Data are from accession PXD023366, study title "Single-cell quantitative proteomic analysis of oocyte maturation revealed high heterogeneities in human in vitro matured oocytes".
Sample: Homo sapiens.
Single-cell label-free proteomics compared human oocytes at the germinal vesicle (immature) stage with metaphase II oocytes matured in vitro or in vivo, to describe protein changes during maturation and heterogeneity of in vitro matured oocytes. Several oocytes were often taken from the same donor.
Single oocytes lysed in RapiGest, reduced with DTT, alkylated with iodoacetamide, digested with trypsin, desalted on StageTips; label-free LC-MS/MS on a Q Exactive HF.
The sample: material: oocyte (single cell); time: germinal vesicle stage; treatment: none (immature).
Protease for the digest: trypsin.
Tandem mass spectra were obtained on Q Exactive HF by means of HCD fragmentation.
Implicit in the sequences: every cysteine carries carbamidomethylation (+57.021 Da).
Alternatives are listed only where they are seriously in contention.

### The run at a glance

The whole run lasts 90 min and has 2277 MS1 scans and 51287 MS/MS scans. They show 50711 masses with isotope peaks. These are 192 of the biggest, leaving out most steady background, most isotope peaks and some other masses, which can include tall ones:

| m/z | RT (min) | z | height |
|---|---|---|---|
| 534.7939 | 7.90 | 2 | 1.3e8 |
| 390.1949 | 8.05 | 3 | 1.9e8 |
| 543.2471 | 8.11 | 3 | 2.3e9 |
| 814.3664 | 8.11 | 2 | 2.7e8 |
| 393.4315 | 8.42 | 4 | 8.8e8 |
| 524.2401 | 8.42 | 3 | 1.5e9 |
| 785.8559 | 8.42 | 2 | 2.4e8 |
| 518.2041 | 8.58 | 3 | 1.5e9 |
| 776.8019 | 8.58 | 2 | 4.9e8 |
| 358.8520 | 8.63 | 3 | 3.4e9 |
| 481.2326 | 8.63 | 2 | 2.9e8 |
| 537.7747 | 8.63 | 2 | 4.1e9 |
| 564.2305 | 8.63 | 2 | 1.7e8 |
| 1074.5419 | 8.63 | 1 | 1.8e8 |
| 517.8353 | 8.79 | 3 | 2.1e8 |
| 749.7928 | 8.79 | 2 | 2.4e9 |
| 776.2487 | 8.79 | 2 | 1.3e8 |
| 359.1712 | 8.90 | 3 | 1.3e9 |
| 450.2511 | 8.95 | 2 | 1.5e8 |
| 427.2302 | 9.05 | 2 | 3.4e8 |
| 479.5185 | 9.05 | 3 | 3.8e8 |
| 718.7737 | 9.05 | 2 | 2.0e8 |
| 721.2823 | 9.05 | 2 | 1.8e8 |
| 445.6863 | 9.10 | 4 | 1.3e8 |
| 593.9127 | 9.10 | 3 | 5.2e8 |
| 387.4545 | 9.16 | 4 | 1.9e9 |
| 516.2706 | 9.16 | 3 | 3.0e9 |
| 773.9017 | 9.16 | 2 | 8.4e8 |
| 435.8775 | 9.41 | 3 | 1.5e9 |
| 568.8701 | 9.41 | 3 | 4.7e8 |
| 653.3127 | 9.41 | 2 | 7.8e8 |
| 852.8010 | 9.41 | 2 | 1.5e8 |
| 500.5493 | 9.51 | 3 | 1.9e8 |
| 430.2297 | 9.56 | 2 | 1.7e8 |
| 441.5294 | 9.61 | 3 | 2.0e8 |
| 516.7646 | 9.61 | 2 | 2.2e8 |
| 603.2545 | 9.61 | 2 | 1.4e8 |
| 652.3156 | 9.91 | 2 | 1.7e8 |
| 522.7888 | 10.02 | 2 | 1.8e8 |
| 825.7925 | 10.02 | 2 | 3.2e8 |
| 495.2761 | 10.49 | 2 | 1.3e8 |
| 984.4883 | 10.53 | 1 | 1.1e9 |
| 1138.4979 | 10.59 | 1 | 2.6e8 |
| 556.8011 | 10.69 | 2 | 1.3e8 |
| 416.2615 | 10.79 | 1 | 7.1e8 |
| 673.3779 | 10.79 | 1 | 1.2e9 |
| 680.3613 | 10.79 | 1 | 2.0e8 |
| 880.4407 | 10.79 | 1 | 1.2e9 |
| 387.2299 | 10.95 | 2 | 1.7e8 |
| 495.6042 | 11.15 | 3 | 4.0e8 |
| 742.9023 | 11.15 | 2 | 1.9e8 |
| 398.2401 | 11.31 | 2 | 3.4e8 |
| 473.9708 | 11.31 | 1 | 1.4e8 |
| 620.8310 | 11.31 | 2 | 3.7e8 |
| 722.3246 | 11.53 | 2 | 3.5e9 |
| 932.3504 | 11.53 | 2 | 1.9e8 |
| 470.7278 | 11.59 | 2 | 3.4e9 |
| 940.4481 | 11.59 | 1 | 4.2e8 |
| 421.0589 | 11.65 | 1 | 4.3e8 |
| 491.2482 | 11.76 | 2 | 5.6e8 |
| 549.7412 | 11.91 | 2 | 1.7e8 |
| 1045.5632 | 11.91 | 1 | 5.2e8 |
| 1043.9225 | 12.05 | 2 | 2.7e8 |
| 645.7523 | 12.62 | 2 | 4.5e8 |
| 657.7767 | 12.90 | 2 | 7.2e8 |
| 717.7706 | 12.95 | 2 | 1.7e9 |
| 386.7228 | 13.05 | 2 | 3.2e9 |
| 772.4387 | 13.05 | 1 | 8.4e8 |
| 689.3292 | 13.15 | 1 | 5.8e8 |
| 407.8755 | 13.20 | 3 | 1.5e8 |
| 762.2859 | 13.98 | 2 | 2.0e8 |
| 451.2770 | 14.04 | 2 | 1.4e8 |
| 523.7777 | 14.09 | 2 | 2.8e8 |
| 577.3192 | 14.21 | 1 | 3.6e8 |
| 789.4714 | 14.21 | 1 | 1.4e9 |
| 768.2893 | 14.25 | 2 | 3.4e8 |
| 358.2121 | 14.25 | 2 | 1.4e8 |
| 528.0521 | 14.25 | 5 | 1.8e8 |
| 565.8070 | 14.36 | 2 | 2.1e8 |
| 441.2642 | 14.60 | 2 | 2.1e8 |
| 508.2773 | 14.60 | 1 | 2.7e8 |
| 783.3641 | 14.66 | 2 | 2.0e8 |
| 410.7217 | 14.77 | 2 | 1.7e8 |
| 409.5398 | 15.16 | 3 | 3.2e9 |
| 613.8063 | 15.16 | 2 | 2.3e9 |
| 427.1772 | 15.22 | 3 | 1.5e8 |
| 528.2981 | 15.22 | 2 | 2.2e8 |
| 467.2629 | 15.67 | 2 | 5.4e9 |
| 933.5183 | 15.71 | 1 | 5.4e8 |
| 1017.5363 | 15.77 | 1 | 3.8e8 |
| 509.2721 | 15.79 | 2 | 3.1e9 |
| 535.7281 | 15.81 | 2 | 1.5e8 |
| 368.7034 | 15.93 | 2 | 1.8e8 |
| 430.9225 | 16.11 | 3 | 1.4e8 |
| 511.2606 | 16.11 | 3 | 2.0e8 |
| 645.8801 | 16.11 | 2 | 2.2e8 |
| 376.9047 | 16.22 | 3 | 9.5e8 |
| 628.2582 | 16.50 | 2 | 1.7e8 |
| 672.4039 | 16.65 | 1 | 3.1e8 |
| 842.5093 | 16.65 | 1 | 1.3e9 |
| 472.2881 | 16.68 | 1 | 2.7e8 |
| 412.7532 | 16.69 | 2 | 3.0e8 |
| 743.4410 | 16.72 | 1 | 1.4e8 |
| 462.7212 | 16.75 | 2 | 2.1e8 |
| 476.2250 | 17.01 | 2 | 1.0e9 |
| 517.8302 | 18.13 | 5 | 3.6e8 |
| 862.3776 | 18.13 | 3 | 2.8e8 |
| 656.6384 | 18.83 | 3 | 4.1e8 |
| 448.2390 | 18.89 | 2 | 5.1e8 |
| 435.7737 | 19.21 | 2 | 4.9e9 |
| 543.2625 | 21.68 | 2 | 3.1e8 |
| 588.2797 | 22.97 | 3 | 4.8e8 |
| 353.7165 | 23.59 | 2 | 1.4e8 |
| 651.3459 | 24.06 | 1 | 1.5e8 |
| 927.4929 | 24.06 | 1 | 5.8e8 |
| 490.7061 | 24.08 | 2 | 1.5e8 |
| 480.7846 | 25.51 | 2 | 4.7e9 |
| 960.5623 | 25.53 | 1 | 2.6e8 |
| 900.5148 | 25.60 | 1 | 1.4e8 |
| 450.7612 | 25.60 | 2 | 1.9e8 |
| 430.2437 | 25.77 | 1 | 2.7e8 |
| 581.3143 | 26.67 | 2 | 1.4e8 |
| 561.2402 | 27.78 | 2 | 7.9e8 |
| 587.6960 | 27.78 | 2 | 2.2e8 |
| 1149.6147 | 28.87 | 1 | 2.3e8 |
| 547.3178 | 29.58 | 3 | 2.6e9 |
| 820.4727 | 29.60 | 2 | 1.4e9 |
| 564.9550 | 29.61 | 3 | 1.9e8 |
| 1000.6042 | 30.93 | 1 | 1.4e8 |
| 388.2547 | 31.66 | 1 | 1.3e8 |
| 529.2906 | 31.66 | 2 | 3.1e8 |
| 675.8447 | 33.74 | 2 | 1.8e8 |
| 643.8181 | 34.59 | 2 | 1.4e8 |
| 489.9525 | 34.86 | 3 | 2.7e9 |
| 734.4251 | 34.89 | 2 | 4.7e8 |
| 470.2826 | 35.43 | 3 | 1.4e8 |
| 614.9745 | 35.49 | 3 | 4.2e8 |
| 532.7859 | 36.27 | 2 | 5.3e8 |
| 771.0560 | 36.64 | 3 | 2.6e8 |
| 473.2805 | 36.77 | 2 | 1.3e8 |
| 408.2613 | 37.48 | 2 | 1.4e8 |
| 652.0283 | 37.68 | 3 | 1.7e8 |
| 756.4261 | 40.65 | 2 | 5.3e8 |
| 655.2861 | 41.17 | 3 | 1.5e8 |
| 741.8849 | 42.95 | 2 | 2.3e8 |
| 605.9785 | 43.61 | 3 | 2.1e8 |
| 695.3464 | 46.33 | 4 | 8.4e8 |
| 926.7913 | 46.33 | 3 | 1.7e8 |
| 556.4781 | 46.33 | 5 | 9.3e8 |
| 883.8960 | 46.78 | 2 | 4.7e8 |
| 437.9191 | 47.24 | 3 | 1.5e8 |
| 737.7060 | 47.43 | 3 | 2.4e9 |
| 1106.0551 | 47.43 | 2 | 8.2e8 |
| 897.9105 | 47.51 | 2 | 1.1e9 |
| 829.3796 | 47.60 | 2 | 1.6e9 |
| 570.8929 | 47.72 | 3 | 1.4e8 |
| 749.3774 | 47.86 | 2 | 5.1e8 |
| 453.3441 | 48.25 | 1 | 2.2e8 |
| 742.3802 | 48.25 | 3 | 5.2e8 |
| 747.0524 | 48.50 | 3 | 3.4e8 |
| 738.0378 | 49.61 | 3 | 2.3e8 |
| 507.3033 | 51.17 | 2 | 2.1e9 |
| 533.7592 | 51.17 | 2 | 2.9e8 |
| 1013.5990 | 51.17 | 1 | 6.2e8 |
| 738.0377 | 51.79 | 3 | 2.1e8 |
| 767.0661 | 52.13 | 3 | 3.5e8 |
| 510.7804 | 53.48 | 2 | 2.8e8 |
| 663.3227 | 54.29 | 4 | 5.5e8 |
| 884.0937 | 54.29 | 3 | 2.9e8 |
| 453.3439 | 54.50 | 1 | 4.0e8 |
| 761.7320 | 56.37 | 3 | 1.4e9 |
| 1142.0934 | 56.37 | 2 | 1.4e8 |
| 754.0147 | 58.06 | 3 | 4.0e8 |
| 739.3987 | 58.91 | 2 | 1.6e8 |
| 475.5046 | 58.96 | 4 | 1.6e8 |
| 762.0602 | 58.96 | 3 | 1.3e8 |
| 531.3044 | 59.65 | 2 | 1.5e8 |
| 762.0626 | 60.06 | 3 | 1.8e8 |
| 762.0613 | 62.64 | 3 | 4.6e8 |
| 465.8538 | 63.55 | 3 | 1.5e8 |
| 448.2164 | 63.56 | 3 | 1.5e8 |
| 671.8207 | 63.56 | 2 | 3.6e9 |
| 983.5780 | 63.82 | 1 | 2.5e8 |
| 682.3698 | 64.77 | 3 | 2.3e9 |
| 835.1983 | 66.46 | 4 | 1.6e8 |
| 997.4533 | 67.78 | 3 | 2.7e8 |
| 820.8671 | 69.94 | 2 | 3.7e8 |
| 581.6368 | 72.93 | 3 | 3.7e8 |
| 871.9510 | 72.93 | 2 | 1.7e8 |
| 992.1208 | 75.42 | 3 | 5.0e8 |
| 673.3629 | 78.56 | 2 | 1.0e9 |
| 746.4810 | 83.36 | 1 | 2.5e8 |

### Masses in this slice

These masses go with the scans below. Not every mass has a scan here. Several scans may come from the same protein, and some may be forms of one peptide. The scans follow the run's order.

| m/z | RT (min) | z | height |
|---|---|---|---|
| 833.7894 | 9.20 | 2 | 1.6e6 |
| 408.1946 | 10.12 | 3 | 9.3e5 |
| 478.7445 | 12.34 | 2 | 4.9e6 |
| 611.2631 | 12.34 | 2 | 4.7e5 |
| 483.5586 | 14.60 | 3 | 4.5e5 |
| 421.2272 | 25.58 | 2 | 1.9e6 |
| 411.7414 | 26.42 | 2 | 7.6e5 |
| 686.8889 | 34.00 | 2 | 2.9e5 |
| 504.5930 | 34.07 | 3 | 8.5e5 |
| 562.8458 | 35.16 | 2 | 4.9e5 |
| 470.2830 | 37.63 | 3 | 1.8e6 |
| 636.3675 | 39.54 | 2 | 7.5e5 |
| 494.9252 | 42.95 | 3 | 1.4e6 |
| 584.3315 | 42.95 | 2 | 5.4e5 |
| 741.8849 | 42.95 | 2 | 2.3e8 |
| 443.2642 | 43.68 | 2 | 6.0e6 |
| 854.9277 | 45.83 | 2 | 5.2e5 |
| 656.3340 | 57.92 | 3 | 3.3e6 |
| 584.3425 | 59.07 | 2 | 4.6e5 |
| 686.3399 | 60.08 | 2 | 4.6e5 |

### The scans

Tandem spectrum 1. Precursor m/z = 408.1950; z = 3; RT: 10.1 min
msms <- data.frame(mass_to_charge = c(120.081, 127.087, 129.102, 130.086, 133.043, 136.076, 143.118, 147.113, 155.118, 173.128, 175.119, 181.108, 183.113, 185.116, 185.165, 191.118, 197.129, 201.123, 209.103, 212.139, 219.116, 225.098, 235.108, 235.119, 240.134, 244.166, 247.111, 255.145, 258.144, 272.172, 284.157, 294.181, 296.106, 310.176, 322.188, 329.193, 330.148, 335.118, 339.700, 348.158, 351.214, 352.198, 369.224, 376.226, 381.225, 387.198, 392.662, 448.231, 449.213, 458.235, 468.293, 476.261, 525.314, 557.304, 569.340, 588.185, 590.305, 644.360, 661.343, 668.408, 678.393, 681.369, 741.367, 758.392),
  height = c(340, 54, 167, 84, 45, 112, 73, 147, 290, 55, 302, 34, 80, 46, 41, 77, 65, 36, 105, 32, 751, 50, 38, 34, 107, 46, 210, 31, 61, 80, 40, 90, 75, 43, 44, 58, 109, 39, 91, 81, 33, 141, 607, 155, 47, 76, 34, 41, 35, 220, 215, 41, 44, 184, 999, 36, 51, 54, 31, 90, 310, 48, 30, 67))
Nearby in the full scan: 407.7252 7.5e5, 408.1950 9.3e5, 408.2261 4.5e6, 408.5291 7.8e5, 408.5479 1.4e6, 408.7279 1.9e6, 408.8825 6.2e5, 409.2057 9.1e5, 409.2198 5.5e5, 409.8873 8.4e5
What each peak is: none
Best hit: no peptide assigned

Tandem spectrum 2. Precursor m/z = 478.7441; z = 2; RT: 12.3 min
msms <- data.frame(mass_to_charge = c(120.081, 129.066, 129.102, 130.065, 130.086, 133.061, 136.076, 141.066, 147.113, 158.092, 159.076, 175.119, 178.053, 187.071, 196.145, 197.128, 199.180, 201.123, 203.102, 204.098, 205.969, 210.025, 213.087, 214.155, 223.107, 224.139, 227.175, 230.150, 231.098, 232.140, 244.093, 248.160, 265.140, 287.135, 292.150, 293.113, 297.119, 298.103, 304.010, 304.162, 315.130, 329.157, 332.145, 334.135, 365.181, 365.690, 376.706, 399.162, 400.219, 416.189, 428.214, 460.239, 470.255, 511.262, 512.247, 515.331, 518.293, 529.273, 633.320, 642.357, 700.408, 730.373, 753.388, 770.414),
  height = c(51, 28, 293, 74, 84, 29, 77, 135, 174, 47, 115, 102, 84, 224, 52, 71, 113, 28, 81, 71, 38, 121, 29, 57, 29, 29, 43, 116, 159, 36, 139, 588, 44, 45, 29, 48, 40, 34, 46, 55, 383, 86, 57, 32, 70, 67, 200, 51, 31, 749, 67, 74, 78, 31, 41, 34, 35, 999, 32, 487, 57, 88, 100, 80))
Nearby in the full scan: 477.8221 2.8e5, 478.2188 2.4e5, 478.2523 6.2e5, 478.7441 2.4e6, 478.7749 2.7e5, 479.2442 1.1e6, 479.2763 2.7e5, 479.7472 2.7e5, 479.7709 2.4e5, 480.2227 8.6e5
What each peak is: {"175.119": "y1 +R", "232.140": "y2 +G", "329.157": "y3 +N[Ammonia-loss]", "416.189": "y4 +S", "529.273": "y5 +L", "265.140": "y5(2+)", "642.357": "y6 +L", "770.414": "y7 +Q", "187.071": "b2 +AD", "315.130": "b3 +Q", "428.214": "b4 +L", "158.092": "y1-NH3", "399.162": "y4-NH3", "511.262": "y5-H2O", "512.247": "y5-NH3", "753.388": "y7-NH3", "376.706": "y7-H2O(2+)", "297.119": "b3-H2O", "298.103": "b3-NH3", "159.076": "a2", "287.135": "a3", "400.219": "a4", "199.180": "int LL-CO", "201.123": "int LS", "227.175": "int LL", "244.093": "int DQ"}
Best hit: ADQLLSN[Ammonia-loss]GR
Confidence in the match: 0.75
Source protein: Inactive protein-arginine deiminase type-6 (PADI6, Q6TGC4), if the peptide is right

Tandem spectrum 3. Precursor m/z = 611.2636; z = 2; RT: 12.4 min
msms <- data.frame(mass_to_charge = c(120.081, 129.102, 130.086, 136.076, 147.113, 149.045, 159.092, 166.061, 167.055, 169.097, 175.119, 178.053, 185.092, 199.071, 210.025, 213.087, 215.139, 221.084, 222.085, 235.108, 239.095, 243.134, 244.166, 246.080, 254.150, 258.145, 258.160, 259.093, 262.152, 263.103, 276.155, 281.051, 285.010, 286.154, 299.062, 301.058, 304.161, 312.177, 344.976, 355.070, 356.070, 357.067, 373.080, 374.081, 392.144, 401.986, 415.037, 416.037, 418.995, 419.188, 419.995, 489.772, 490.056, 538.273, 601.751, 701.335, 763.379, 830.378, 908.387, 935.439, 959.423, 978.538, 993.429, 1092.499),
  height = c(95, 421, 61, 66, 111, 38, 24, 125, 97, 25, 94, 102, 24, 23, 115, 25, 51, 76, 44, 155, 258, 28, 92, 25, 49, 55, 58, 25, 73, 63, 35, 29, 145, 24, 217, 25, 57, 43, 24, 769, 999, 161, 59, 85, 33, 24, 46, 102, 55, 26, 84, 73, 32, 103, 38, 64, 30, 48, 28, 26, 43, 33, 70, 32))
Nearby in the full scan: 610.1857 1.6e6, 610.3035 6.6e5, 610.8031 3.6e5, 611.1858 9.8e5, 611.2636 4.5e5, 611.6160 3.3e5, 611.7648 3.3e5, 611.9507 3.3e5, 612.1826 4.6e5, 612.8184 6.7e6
What each peak is: {"175.119": "y1 +R", "312.177": "y2 +H", "538.273": "y4 +PE", "701.335": "y5 +Y", "830.378": "y6 +E", "959.423": "y7 +E", "263.103": "b2 +DF", "392.144": "b3 +E", "235.108": "a2", "120.081": "imm(F)", "136.076": "imm(Y)"}
Best hit: DFEEYPEHR
Confidence in the match: 0.90
Source protein: Exportin-1 (XPO1, O14980)

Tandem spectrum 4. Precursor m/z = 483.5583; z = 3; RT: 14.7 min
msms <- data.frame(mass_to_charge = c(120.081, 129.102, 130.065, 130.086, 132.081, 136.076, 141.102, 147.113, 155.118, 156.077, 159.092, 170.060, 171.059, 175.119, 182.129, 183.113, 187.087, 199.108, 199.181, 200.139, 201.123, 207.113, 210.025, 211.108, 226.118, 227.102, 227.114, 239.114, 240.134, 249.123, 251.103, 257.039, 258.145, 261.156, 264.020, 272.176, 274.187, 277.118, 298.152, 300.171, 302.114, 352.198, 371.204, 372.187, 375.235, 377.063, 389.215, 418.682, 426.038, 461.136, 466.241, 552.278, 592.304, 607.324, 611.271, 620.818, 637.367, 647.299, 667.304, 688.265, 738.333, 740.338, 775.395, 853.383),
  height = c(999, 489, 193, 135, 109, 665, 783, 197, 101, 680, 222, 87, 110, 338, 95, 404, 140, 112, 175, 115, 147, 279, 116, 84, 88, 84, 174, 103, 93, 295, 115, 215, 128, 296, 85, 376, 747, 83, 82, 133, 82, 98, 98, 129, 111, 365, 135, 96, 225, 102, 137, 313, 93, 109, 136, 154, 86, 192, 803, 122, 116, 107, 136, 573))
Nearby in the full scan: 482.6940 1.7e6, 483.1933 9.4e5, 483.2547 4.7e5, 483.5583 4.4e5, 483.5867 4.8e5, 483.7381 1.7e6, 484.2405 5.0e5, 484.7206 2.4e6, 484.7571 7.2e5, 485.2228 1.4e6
What each peak is: {"175.119": "y1 +R", "375.235": "y3 +SL", "637.367": "y5 +YV", "611.271": "y10(2+)", "211.108": "b2-NH3", "200.139": "a2", "136.076": "imm(Y)"}
Best hit: QVGCDHDYVSLR
Confidence in the match: 0.90
Source protein: Ovochymase-1 (OVCH1, Q7RTY7)
Another precursor seems to contribute: IWDYQNK (2+), giving y1 147.113, y2 261.156, b2 300.171, y3 389.215, y4 552.278, y5 667.304, y6 853.383

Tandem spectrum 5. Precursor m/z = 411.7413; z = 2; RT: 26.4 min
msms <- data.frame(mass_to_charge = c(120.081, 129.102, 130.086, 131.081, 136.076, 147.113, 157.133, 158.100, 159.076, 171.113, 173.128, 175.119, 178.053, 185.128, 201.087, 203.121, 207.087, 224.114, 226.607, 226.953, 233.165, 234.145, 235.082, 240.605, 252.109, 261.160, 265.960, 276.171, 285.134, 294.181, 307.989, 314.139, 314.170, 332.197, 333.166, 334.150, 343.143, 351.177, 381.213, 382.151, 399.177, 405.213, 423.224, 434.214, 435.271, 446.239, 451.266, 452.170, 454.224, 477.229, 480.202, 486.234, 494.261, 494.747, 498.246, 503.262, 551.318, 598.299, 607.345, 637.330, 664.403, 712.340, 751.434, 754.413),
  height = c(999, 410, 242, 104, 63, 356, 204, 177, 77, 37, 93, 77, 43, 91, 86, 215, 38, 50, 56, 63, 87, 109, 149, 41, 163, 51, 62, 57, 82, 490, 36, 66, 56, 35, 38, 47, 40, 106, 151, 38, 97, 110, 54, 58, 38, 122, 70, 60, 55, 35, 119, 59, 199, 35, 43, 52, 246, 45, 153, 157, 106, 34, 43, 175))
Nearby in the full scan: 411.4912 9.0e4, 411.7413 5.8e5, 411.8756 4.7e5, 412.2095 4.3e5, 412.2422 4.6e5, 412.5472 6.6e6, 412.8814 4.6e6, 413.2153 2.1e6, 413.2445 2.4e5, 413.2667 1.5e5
What each peak is: {"147.113": "y1 +K", "234.145": "y2 +S", "381.213": "y3 +F", "551.318": "y5 +GI", "664.403": "y6 +L", "751.434": "y7 +S", "159.076": "b2 +AS", "129.102": "y1-H2O", "130.086": "y1-NH3", "131.081": "a2", "405.213": "int GIFS", "120.081": "imm(F)"}
Best hit: ASLGIFSK
Confidence in the match: 0.99
Source protein: Ovochymase-1 (OVCH1, Q7RTY7)
Another precursor seems to contribute: MVNHFIAEFK (3+), giving y2 294.181, y3 423.224, y4 494.261, y5 607.345, y6 754.413

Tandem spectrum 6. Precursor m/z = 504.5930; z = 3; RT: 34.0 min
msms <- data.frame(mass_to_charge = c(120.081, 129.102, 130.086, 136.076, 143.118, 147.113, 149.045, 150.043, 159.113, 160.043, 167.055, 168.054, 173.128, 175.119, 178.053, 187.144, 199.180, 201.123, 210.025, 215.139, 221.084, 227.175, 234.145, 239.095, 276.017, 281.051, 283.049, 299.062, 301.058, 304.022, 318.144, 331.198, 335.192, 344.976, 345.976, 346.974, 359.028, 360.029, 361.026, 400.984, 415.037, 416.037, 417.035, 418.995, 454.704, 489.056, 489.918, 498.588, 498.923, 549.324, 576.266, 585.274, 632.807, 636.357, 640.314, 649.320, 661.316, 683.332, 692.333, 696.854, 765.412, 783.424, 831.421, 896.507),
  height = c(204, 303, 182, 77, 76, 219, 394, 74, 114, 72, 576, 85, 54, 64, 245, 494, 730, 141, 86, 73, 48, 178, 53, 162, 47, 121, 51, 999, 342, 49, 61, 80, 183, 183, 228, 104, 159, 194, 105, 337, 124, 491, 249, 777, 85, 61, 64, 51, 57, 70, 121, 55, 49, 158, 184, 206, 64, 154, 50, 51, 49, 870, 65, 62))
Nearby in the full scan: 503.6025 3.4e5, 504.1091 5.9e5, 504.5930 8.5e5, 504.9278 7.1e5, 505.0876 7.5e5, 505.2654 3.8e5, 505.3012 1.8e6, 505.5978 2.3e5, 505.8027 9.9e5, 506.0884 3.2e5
What each peak is: none
Best hit: no confident match

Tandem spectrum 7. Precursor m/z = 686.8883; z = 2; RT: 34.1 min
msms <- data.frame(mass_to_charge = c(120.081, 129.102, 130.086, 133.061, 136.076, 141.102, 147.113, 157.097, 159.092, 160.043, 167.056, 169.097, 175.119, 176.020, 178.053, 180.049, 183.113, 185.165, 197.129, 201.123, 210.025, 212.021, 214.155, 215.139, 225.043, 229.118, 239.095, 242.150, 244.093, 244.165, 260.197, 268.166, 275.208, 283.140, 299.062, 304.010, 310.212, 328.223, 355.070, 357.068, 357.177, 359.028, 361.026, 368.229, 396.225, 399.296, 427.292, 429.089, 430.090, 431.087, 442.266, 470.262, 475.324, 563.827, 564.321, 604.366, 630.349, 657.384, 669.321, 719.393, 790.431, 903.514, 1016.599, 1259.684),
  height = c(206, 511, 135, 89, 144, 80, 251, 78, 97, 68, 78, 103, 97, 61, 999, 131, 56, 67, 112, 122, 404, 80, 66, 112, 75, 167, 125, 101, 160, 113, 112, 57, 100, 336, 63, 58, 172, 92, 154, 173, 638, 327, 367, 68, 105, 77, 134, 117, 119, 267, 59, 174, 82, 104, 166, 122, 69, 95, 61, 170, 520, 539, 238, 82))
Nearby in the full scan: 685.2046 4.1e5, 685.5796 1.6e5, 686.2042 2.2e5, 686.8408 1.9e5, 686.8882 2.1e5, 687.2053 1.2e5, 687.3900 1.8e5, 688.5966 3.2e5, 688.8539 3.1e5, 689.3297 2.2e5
What each peak is: {"147.113": "y1 +K", "275.208": "y2 +K", "475.324": "y4 +SL", "604.366": "y5 +E", "719.393": "y6 +D", "790.431": "y7 +A", "903.514": "y8 +L", "1016.599": "y9 +L", "1259.684": "y11 +DQ", "630.349": "y11(2+)", "229.118": "b2 +ID", "357.177": "b3 +Q", "470.262": "b4 +L", "129.102": "y1-H2O", "130.086": "y1-NH3", "563.827": "y10-H2O(2+)", "564.321": "y10-NH3(2+)", "201.123": "a2", "442.266": "a4"}
Best hit: IDQLLADESLKK
Confidence in the match: 0.99
Source protein: Inactive protein-arginine deiminase type-6 (PADI6, Q6TGC4)

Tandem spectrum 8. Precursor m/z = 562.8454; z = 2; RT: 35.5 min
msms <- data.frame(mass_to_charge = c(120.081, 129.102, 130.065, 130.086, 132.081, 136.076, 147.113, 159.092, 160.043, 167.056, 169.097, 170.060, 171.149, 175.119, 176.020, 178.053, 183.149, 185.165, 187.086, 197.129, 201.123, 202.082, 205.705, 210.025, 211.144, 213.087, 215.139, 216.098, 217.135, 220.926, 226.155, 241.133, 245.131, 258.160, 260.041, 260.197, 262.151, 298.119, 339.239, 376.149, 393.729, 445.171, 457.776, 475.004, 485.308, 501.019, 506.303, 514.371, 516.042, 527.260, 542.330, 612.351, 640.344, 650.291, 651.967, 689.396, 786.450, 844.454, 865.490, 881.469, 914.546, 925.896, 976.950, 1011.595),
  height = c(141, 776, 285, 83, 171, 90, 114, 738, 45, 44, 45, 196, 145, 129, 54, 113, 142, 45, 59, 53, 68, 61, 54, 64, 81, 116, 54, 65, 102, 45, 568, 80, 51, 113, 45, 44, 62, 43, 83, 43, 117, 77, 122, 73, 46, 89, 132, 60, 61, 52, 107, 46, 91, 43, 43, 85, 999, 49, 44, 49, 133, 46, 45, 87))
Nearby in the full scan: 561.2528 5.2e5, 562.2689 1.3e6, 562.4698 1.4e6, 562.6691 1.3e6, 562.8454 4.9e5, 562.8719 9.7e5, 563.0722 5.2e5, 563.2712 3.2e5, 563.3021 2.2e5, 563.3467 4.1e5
What each peak is: {"147.113": "y1 +K", "260.197": "y2 +I", "485.308": "y4 +PQ", "542.330": "y5 +G", "689.396": "y6 +F", "786.450": "y7 +P", "393.729": "y7(2+)", "914.546": "y8 +K", "457.776": "y8(2+)", "1011.595": "y9 +P", "506.303": "y9(2+)", "211.144": "b2 +IP", "339.239": "b3 +K", "865.490": "b8", "129.102": "y1-H2O", "130.086": "y1-NH3", "183.149": "a2", "527.260": "int PFGPQ", "640.344": "int PFGPQI", "120.081": "imm(F)"}
Best hit: IPKPFGPQIK
Confidence in the match: 0.99
Source protein: Inactive protein-arginine deiminase type-6 (PADI6, Q6TGC4)

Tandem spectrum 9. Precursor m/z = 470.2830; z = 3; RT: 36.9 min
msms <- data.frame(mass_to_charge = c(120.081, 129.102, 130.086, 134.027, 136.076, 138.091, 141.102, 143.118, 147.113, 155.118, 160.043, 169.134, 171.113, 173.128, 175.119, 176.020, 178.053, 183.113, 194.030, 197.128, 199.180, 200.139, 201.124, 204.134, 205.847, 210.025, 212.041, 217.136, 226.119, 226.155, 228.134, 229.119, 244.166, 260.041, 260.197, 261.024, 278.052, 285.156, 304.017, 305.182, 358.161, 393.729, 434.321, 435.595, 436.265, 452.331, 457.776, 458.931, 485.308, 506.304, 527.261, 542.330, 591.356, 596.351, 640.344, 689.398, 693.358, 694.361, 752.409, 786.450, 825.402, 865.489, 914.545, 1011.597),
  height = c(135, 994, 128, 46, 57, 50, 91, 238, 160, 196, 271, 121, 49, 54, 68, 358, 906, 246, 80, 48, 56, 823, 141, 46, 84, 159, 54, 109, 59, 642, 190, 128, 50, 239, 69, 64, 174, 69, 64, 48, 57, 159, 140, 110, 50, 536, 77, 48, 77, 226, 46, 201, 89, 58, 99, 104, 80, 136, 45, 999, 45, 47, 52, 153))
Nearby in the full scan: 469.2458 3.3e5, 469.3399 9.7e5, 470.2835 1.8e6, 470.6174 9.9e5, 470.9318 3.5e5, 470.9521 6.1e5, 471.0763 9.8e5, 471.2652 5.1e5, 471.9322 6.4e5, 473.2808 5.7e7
Relative to scan 8, the neutral mass is about 284.15 Da heavier. Recurring here: that scan's y5, y6, y7, y7(2+), y8, y8(2+), y9 and y9(2+).
What each peak is: {"147.113": "y1 +K", "260.197": "y2 +I", "485.308": "y4 +PQ", "542.330": "y5 +G", "689.398": "y6 +F", "786.450": "y7 +P", "393.729": "y7(2+)", "914.545": "y8 +K", "457.776": "y8(2+)", "1011.597": "y9 +P", "506.304": "y9(2+)", "591.356": "y11(2+) +GI", "228.134": "b2 +NL", "285.156": "b3 +G", "129.102": "y1-H2O", "130.086": "y1-NH3", "200.139": "a2", "527.261": "int PFGPQ", "640.344": "int PFGPQI", "120.081": "imm(F)"}
Best hit: NLGIPKPFGPQIK
Confidence in the match: 0.99
Source protein: Inactive protein-arginine deiminase type-6 (PADI6, Q6TGC4)

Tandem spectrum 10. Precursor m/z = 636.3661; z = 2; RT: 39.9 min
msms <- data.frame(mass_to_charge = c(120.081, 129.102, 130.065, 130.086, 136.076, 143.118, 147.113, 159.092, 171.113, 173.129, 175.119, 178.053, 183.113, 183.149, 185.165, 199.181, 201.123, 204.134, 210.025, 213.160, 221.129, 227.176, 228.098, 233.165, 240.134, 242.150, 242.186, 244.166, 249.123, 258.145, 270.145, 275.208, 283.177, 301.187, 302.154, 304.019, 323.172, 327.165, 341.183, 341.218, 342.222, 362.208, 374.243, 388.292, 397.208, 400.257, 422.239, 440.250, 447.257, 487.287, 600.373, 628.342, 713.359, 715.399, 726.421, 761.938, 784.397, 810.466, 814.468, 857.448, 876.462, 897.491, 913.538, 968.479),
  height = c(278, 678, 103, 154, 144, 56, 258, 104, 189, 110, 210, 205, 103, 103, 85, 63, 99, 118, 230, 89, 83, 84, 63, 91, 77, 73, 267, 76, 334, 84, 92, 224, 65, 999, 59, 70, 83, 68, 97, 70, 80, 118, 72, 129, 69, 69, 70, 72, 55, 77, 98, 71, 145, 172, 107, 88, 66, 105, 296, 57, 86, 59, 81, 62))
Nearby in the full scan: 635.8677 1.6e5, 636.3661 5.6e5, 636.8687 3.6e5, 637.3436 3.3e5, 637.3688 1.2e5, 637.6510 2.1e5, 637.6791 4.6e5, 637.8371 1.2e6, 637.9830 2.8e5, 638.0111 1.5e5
What each peak is: {"147.113": "y1 +K", "204.134": "y2 +G", "301.187": "y3 +P", "400.257": "y4 +V", "487.287": "y5 +S", "600.373": "y6 +L", "715.399": "y7 +D", "814.468": "y8 +V", "913.538": "y9 +V", "171.113": "b2 +LG", "258.145": "b3 +S", "129.102": "y1-H2O", "130.086": "y1-NH3", "283.177": "y3-H2O", "240.134": "b3-H2O", "341.183": "b4-H2O", "440.250": "b5-H2O", "143.118": "a2"}
Best hit: LGSTVVDLSVPGK
Confidence in the match: 0.99
Source protein: Threonylcarbamoyl-AMP synthase (YRDC, Q86U90)

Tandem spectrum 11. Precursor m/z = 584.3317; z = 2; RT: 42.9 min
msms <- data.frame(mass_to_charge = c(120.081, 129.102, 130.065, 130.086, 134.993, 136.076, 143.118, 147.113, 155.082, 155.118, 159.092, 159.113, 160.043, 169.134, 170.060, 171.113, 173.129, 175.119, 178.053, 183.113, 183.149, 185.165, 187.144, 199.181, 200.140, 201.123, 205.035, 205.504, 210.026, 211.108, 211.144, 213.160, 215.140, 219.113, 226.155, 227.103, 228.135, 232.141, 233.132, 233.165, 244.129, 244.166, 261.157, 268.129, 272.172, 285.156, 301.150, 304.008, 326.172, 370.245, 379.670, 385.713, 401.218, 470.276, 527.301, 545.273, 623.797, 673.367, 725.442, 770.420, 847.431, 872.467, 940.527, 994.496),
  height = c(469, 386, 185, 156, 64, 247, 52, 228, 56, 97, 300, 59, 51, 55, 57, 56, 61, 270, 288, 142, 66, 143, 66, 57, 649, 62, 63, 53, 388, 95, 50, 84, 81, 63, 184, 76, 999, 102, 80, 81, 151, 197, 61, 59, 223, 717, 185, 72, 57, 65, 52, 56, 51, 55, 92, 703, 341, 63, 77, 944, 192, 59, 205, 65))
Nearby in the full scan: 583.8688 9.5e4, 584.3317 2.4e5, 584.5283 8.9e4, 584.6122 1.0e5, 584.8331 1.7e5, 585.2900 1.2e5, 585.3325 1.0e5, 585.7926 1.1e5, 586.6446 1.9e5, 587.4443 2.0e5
Relative to scan 9, the neutral mass is about 241.18 Da lighter. Shared peaks include scan 9's b2 and b3. Moved by the same mass: that scan's y4 to 244.129 (y2 here), y5 to 301.150 (y3 here), y7 to 545.273 (y5 here), y8 to 673.367 (y6 here), y9 to 770.420 (y7 here).
What each peak is: {"244.129": "y2 +PQ", "301.150": "y3 +G", "545.273": "y5 +PF", "673.367": "y6 +K", "770.420": "y7 +P", "385.713": "y7(2+)", "940.527": "y9 +GI", "228.135": "b2 +NL", "285.156": "b3 +G", "227.103": "y2-NH3", "211.108": "b2-NH3", "268.129": "b3-NH3", "200.140": "a2", "143.118": "int LG-CO", "155.082": "int GP", "171.113": "int LG", "183.149": "int IP-CO", "211.144": "int IP", "226.155": "int PK", "470.276": "int PKPF", "527.301": "int PKPFG", "120.081": "imm(F)"}
Best hit: NLGIPKPFGPQ
Confidence in the match: 0.99
Source protein: Inactive protein-arginine deiminase type-6 (PADI6, Q6TGC4)

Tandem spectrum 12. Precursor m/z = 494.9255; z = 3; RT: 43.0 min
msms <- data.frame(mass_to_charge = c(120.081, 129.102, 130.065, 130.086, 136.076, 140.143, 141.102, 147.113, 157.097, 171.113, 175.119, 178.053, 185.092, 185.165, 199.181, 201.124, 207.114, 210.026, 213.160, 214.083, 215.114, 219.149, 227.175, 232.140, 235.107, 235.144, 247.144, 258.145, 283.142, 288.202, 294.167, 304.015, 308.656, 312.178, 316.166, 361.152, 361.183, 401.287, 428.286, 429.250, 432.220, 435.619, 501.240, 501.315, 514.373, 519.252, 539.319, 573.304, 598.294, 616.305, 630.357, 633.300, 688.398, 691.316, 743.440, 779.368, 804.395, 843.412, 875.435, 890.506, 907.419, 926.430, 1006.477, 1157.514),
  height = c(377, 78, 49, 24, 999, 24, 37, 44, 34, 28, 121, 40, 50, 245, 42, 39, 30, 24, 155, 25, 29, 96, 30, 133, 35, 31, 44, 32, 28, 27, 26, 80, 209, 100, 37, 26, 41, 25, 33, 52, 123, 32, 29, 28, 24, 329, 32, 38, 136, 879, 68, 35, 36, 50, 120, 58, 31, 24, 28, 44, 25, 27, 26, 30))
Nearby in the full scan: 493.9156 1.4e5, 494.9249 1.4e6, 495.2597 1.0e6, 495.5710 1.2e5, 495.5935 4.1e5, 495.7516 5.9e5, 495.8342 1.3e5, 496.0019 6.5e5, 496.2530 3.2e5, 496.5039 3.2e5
What each peak is: {"175.119": "y1 +R", "232.140": "y2 +G", "361.183": "y3 +E", "432.220": "y4 +A", "519.252": "y5 +S", "616.305": "y6 +P", "308.656": "y6(2+)", "779.368": "y7 +Y", "926.430": "y8 +F", "1157.514": "y11 +GSS", "213.160": "b2 +VL", "215.114": "y2-NH3", "501.240": "y5-H2O", "598.294": "y6-H2O", "539.319": "b6-H2O", "185.165": "a2", "157.097": "int PS-CO", "171.113": "int IG", "185.092": "int PS", "199.181": "int LI-CO", "207.114": "int SF-CO", "227.175": "int LI", "235.107": "int SF", "258.145": "int IGS", "120.081": "imm(F)", "136.076": "imm(Y)"}
Best hit: VLIGSSFYPSAEGR
Confidence in the match: 0.99
Source protein: Inactive protein-arginine deiminase type-6 (PADI6, Q6TGC4)

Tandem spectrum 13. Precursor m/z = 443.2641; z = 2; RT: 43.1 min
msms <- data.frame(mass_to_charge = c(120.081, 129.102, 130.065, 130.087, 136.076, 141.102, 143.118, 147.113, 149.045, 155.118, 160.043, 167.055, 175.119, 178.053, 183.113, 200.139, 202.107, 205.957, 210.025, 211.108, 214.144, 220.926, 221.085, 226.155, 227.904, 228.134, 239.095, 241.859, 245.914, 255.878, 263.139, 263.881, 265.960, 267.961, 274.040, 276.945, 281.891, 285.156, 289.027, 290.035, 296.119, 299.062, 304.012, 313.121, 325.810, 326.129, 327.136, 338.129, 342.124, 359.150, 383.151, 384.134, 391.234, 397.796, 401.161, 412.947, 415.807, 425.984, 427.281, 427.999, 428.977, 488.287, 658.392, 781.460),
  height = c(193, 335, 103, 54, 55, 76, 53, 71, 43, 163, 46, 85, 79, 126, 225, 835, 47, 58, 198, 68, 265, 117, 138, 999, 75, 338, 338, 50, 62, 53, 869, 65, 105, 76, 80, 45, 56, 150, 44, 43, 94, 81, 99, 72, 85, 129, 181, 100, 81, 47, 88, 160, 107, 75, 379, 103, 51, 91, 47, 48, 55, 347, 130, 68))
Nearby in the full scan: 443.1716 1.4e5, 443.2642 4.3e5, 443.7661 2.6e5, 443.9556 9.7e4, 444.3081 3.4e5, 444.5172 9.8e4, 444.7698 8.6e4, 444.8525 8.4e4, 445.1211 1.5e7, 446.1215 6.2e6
Against scan 11, this peptide measures about 282.14 Da lighter. Recurring here: that scan's b2 and b3. Moved by the same mass: that scan's y5 to 263.139 (y2 here), y6 to 391.234 (y3 here), y7 to 488.287 (y4 here), y9 to 658.392 (y6 here).
What each peak is: {"263.139": "y2 +PF", "391.234": "y3 +K", "488.287": "y4 +P", "658.392": "y6 +GI", "228.134": "b2 +NL", "285.156": "b3 +G", "211.108": "b2-NH3", "200.139": "a2", "120.081": "imm(F)"}
Best hit: NLGIPKPF
Confidence in the match: 0.98
Source protein: Inactive protein-arginine deiminase type-6 (PADI6, Q6TGC4)

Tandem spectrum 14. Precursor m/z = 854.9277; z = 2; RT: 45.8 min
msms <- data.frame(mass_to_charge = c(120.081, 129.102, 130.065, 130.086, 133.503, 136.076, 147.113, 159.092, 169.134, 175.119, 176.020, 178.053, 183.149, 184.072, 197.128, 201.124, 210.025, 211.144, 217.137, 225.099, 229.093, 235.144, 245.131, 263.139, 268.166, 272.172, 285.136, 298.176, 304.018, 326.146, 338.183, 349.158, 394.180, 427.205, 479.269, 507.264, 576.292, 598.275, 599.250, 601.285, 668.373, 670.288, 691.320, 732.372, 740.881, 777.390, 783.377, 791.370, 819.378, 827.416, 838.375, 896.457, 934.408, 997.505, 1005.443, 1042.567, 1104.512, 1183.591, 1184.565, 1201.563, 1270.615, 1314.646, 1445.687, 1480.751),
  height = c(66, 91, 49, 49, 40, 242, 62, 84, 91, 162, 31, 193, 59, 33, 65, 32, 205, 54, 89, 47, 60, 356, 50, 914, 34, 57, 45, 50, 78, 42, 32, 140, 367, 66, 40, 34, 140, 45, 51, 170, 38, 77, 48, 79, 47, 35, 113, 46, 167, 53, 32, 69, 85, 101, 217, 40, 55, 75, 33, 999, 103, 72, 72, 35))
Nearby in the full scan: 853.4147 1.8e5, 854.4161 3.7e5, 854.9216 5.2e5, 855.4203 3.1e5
What each peak is: {"175.119": "y1 +R", "427.205": "y3 +HD", "599.250": "y5 +GD", "670.288": "y6 +A", "783.377": "y7 +I", "896.457": "y8 +I", "997.505": "y9 +T", "1183.591": "y10 +W", "1270.615": "y11 +S", "1480.751": "y13 +PL", "740.881": "y13(2+)", "229.093": "b2 +NN", "326.146": "b3 +P", "732.372": "y13-NH3(2+)", "159.092": "imm(W)"}
Best hit: NNPLSWTIIAGDHDR
Confidence in the match: 0.99
Source protein: Ovochymase-1 (OVCH1, Q7RTY7)

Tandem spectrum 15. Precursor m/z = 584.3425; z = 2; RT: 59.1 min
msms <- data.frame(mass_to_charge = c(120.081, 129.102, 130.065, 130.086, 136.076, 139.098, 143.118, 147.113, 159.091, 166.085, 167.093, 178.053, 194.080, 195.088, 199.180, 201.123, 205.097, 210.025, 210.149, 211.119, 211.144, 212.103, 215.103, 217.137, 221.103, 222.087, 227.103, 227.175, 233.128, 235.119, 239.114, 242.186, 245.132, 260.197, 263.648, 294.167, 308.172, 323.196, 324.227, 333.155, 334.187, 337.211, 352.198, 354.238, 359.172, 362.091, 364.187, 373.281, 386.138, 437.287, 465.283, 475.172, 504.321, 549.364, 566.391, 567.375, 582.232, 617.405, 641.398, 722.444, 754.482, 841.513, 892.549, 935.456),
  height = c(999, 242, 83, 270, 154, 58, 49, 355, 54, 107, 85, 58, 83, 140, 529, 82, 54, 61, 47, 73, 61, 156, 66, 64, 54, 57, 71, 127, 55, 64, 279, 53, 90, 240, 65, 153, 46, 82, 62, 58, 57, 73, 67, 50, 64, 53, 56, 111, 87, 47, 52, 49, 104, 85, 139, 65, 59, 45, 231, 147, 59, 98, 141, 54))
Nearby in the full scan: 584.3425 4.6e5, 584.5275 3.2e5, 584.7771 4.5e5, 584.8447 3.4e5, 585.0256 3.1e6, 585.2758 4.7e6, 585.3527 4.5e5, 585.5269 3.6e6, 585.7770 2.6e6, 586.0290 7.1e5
What each peak is: {"147.113": "y1 +K", "260.197": "y2 +L", "722.444": "y6", "892.549": "y8 +GI", "333.155": "b4", "129.102": "y1-H2O", "130.086": "y1-NH3", "242.186": "y2-H2O", "364.187": "int ISY", "120.081": "imm(F)", "136.076": "imm(Y)"}
Best hit: GAFGISYIVLK
Confidence in the match: 0.98
Source protein: Ovochymase-1 (OVCH1, Q7RTY7)

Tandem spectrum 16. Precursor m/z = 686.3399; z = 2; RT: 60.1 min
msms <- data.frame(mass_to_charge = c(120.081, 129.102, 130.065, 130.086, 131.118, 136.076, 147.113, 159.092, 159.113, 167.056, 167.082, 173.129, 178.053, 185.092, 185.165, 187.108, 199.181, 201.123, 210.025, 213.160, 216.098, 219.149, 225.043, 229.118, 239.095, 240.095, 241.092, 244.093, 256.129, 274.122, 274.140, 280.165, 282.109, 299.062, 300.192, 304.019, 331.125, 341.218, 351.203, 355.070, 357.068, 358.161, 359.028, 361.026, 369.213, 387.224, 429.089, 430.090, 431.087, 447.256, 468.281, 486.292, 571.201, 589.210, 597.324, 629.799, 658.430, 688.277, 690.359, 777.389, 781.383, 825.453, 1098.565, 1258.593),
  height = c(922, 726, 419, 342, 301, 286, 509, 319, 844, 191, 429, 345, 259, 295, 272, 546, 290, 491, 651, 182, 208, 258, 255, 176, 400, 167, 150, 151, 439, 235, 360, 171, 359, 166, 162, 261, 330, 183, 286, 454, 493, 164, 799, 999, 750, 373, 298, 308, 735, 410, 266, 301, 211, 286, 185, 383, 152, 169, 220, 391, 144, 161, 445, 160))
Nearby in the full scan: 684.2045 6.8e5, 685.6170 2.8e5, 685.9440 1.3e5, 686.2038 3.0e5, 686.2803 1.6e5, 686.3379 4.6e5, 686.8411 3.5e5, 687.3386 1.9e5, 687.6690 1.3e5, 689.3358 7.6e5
What each peak is: {"147.113": "y1 +K", "351.203": "y3 +GF", "825.453": "y7", "1098.565": "y9 +CL", "1258.593": "y10 +C", "629.799": "y10(2+)", "274.122": "b2 +IC", "129.102": "y1-H2O", "130.086": "y1-NH3", "447.256": "y4-NH3", "120.081": "imm(F)"}
Best hit: ICCLLEPLGFK with a sodium ion in place of a proton (+21.982 Da); the site is not settled
Confidence in the match: 0.90
Source protein: Inactive protein-arginine deiminase type-6 (PADI6, Q6TGC4)

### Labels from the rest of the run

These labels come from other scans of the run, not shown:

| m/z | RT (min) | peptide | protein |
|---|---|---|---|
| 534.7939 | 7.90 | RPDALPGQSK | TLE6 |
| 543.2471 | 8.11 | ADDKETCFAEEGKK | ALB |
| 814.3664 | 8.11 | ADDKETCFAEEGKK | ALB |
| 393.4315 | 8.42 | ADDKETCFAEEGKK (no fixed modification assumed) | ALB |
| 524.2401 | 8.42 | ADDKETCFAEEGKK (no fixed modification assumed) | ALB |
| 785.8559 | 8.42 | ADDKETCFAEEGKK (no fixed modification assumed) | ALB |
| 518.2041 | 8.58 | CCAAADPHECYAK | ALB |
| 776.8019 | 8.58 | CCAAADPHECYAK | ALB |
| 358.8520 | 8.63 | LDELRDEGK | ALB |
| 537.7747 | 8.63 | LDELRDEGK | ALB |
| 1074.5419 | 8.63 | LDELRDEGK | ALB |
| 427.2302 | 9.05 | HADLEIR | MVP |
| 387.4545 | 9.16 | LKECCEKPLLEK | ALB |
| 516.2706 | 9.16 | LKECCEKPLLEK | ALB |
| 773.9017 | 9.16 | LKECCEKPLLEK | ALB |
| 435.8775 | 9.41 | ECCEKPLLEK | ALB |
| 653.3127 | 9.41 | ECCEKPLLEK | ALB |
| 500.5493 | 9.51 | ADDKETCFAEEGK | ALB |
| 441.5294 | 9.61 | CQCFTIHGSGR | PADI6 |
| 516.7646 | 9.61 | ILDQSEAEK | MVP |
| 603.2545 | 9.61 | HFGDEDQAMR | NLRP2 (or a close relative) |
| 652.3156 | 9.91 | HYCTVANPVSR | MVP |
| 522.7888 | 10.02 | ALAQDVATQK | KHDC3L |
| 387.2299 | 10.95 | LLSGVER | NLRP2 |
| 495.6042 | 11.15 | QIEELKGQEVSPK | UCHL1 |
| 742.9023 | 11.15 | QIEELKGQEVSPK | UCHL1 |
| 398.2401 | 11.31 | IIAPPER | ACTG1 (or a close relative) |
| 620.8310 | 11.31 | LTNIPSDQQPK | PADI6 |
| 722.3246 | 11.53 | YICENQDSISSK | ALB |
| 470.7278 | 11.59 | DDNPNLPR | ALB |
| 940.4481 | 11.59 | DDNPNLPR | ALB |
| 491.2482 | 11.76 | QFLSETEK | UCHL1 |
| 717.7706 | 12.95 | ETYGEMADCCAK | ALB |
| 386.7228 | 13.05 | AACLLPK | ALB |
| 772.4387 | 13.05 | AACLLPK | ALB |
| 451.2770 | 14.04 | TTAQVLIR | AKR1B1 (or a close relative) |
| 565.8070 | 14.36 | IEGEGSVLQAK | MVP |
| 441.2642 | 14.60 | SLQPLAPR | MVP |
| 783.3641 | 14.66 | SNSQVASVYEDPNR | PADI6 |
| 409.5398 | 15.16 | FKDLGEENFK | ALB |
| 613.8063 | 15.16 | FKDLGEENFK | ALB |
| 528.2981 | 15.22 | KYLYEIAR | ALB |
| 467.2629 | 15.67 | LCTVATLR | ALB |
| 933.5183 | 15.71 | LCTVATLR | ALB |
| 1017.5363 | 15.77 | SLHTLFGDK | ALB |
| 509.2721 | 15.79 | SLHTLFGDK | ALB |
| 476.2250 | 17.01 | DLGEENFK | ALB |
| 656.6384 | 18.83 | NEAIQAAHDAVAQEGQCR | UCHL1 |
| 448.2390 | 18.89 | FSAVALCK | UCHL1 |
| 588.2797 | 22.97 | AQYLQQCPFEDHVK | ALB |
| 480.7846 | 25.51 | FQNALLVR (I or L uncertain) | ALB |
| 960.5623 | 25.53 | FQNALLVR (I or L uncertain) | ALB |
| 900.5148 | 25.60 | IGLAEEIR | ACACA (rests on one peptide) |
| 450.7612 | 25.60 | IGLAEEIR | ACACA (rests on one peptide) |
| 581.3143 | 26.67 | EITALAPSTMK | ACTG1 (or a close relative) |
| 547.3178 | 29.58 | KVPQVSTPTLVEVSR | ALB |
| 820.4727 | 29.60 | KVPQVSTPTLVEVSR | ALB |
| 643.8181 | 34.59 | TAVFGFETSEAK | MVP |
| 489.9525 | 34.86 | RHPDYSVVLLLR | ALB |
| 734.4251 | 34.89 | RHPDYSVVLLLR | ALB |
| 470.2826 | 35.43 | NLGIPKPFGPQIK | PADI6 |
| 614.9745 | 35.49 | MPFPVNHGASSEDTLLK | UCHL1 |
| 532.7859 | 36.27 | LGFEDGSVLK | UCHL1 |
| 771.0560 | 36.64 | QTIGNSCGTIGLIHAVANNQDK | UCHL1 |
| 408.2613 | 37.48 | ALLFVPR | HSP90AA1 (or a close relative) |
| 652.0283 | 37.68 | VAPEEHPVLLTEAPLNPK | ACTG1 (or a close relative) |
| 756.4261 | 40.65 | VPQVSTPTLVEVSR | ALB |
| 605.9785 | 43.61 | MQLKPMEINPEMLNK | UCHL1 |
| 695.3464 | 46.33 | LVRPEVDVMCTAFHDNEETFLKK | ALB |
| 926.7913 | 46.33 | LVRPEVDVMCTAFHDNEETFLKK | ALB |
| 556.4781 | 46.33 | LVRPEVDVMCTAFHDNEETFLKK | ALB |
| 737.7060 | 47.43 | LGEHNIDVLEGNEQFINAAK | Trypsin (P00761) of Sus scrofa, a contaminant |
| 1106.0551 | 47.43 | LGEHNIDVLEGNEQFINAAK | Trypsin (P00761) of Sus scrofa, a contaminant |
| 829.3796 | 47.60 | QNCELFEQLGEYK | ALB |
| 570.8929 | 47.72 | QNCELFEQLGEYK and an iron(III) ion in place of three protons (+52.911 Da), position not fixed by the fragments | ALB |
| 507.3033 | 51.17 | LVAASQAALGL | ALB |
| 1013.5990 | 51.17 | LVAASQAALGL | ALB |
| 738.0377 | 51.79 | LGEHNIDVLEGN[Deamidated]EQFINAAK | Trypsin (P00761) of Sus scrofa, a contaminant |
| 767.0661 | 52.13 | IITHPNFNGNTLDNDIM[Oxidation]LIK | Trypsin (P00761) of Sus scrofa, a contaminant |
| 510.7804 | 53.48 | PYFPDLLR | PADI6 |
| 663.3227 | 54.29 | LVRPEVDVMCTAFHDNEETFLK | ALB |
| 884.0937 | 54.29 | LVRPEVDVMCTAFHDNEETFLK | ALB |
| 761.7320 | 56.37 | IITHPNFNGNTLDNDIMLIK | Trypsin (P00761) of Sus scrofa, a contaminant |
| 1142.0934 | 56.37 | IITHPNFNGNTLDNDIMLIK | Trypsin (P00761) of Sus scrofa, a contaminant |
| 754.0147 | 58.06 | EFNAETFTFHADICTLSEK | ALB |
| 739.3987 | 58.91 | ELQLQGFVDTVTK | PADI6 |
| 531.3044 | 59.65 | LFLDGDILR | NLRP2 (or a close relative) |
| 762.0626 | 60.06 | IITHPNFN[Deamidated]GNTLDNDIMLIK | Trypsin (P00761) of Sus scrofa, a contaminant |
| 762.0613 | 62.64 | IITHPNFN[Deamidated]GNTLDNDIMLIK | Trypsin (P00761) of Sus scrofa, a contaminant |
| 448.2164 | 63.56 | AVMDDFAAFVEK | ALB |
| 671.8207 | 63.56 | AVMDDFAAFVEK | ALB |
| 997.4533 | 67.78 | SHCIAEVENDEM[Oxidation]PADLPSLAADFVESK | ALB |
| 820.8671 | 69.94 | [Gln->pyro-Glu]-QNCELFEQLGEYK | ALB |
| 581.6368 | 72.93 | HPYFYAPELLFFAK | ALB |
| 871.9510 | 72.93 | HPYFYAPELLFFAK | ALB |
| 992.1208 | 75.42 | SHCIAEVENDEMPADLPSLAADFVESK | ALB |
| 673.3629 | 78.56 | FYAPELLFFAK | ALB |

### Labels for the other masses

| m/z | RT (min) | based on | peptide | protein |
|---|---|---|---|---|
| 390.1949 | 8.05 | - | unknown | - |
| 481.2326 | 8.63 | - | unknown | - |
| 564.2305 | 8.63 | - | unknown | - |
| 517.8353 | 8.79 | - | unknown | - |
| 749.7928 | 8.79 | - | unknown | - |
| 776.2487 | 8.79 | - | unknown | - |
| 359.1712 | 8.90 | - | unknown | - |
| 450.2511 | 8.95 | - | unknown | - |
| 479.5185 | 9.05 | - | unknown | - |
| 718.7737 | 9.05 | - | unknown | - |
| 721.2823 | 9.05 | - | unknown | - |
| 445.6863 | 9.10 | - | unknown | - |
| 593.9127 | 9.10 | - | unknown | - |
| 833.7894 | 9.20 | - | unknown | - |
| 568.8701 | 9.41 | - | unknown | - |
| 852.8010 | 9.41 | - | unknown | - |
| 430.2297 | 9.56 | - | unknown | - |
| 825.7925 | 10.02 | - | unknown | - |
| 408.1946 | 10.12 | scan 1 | unknown | - |
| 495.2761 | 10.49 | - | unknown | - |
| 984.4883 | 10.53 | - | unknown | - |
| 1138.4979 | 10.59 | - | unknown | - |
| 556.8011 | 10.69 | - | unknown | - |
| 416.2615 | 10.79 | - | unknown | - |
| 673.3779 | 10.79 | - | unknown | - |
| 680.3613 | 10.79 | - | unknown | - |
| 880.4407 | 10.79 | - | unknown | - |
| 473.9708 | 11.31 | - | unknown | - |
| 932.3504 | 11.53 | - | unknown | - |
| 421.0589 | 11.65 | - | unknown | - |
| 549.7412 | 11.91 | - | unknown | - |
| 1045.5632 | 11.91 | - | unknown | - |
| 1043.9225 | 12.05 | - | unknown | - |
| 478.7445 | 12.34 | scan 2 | ADQLLSN[Ammonia-loss]GR (uncertain) | PADI6, if the peptide is right |
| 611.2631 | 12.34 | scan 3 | DFEEYPEHR | XPO1 |
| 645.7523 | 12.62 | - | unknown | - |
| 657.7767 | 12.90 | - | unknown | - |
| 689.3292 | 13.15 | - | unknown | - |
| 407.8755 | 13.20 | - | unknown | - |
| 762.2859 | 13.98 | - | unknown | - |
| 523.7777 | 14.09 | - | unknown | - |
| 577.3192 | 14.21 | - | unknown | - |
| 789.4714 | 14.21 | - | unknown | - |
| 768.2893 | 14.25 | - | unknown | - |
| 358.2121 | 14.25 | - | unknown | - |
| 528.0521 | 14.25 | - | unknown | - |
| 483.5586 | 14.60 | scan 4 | QVGCDHDYVSLR | OVCH1 |
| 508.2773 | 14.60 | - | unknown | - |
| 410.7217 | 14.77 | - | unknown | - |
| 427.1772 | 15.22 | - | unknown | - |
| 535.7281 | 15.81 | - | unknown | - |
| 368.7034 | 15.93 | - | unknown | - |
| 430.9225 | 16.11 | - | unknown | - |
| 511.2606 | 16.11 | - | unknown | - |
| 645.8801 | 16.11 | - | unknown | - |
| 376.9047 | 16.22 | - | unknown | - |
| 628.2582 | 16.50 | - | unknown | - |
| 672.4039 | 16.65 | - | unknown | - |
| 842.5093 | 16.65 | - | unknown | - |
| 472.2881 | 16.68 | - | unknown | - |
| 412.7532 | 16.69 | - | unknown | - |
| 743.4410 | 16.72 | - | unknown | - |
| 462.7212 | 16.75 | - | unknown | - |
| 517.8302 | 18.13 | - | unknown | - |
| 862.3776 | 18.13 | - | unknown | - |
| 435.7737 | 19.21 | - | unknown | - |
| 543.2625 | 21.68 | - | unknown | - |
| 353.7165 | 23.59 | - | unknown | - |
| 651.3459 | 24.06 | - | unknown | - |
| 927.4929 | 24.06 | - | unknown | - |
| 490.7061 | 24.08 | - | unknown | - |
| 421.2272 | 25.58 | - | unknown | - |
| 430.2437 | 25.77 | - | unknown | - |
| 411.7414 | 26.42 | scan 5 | ASLGIFSK | OVCH1 |
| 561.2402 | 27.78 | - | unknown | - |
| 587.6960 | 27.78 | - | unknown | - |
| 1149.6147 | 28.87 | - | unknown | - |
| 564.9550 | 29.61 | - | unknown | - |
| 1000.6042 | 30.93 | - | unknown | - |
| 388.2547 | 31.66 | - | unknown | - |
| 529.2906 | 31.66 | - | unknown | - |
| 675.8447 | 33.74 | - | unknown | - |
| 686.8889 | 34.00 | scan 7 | IDQLLADESLKK | PADI6 |
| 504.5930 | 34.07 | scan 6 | unknown | - |
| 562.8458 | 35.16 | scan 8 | IPKPFGPQIK | PADI6 |
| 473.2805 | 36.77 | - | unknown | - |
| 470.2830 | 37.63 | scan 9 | NLGIPKPFGPQIK | PADI6 |
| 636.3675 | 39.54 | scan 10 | LGSTVVDLSVPGK | YRDC |
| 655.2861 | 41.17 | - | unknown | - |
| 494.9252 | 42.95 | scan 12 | VLIGSSFYPSAEGR | PADI6 |
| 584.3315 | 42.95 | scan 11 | NLGIPKPFGPQ | PADI6 |
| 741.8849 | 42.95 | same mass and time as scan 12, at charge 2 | VLIGSSFYPSAEGR | PADI6 |
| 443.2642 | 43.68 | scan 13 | NLGIPKPF | PADI6 |
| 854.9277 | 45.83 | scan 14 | NNPLSWTIIAGDHDR | OVCH1 |
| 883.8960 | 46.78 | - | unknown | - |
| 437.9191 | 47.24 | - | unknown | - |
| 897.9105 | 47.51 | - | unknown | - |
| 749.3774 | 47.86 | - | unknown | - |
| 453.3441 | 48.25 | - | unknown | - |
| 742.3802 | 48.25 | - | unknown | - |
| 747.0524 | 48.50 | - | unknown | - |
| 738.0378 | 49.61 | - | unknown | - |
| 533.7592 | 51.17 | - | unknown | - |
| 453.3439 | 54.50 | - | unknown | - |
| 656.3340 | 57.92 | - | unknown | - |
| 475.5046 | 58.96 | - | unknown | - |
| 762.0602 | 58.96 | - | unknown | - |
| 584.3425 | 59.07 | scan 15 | GAFGISYIVLK | OVCH1 |
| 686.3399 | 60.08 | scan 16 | ICCLLEPLGFK and a sodium ion in place of a proton (+21.982 Da), position not fixed by the fragments | PADI6 |
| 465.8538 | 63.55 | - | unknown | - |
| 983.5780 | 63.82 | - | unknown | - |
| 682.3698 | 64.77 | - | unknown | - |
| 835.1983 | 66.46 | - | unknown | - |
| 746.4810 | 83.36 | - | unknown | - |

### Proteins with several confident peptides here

- Scans 4, 5, 14 and 15: 4 peptides of Ovochymase-1 (OVCH1, Q7RTY7). These scans cover residues 276-283, 338-349, 621-635 and 948-958 of its 1134 residues.
- Scans 7, 8, 9, 11, 12, 13 and 16: 7 peptides of Inactive protein-arginine deiminase type-6 (PADI6, Q6TGC4). These scans cover residues 437-450, 546-557, 626-638 and 647-657 of its 694 residues. Scan 2 may belong here too.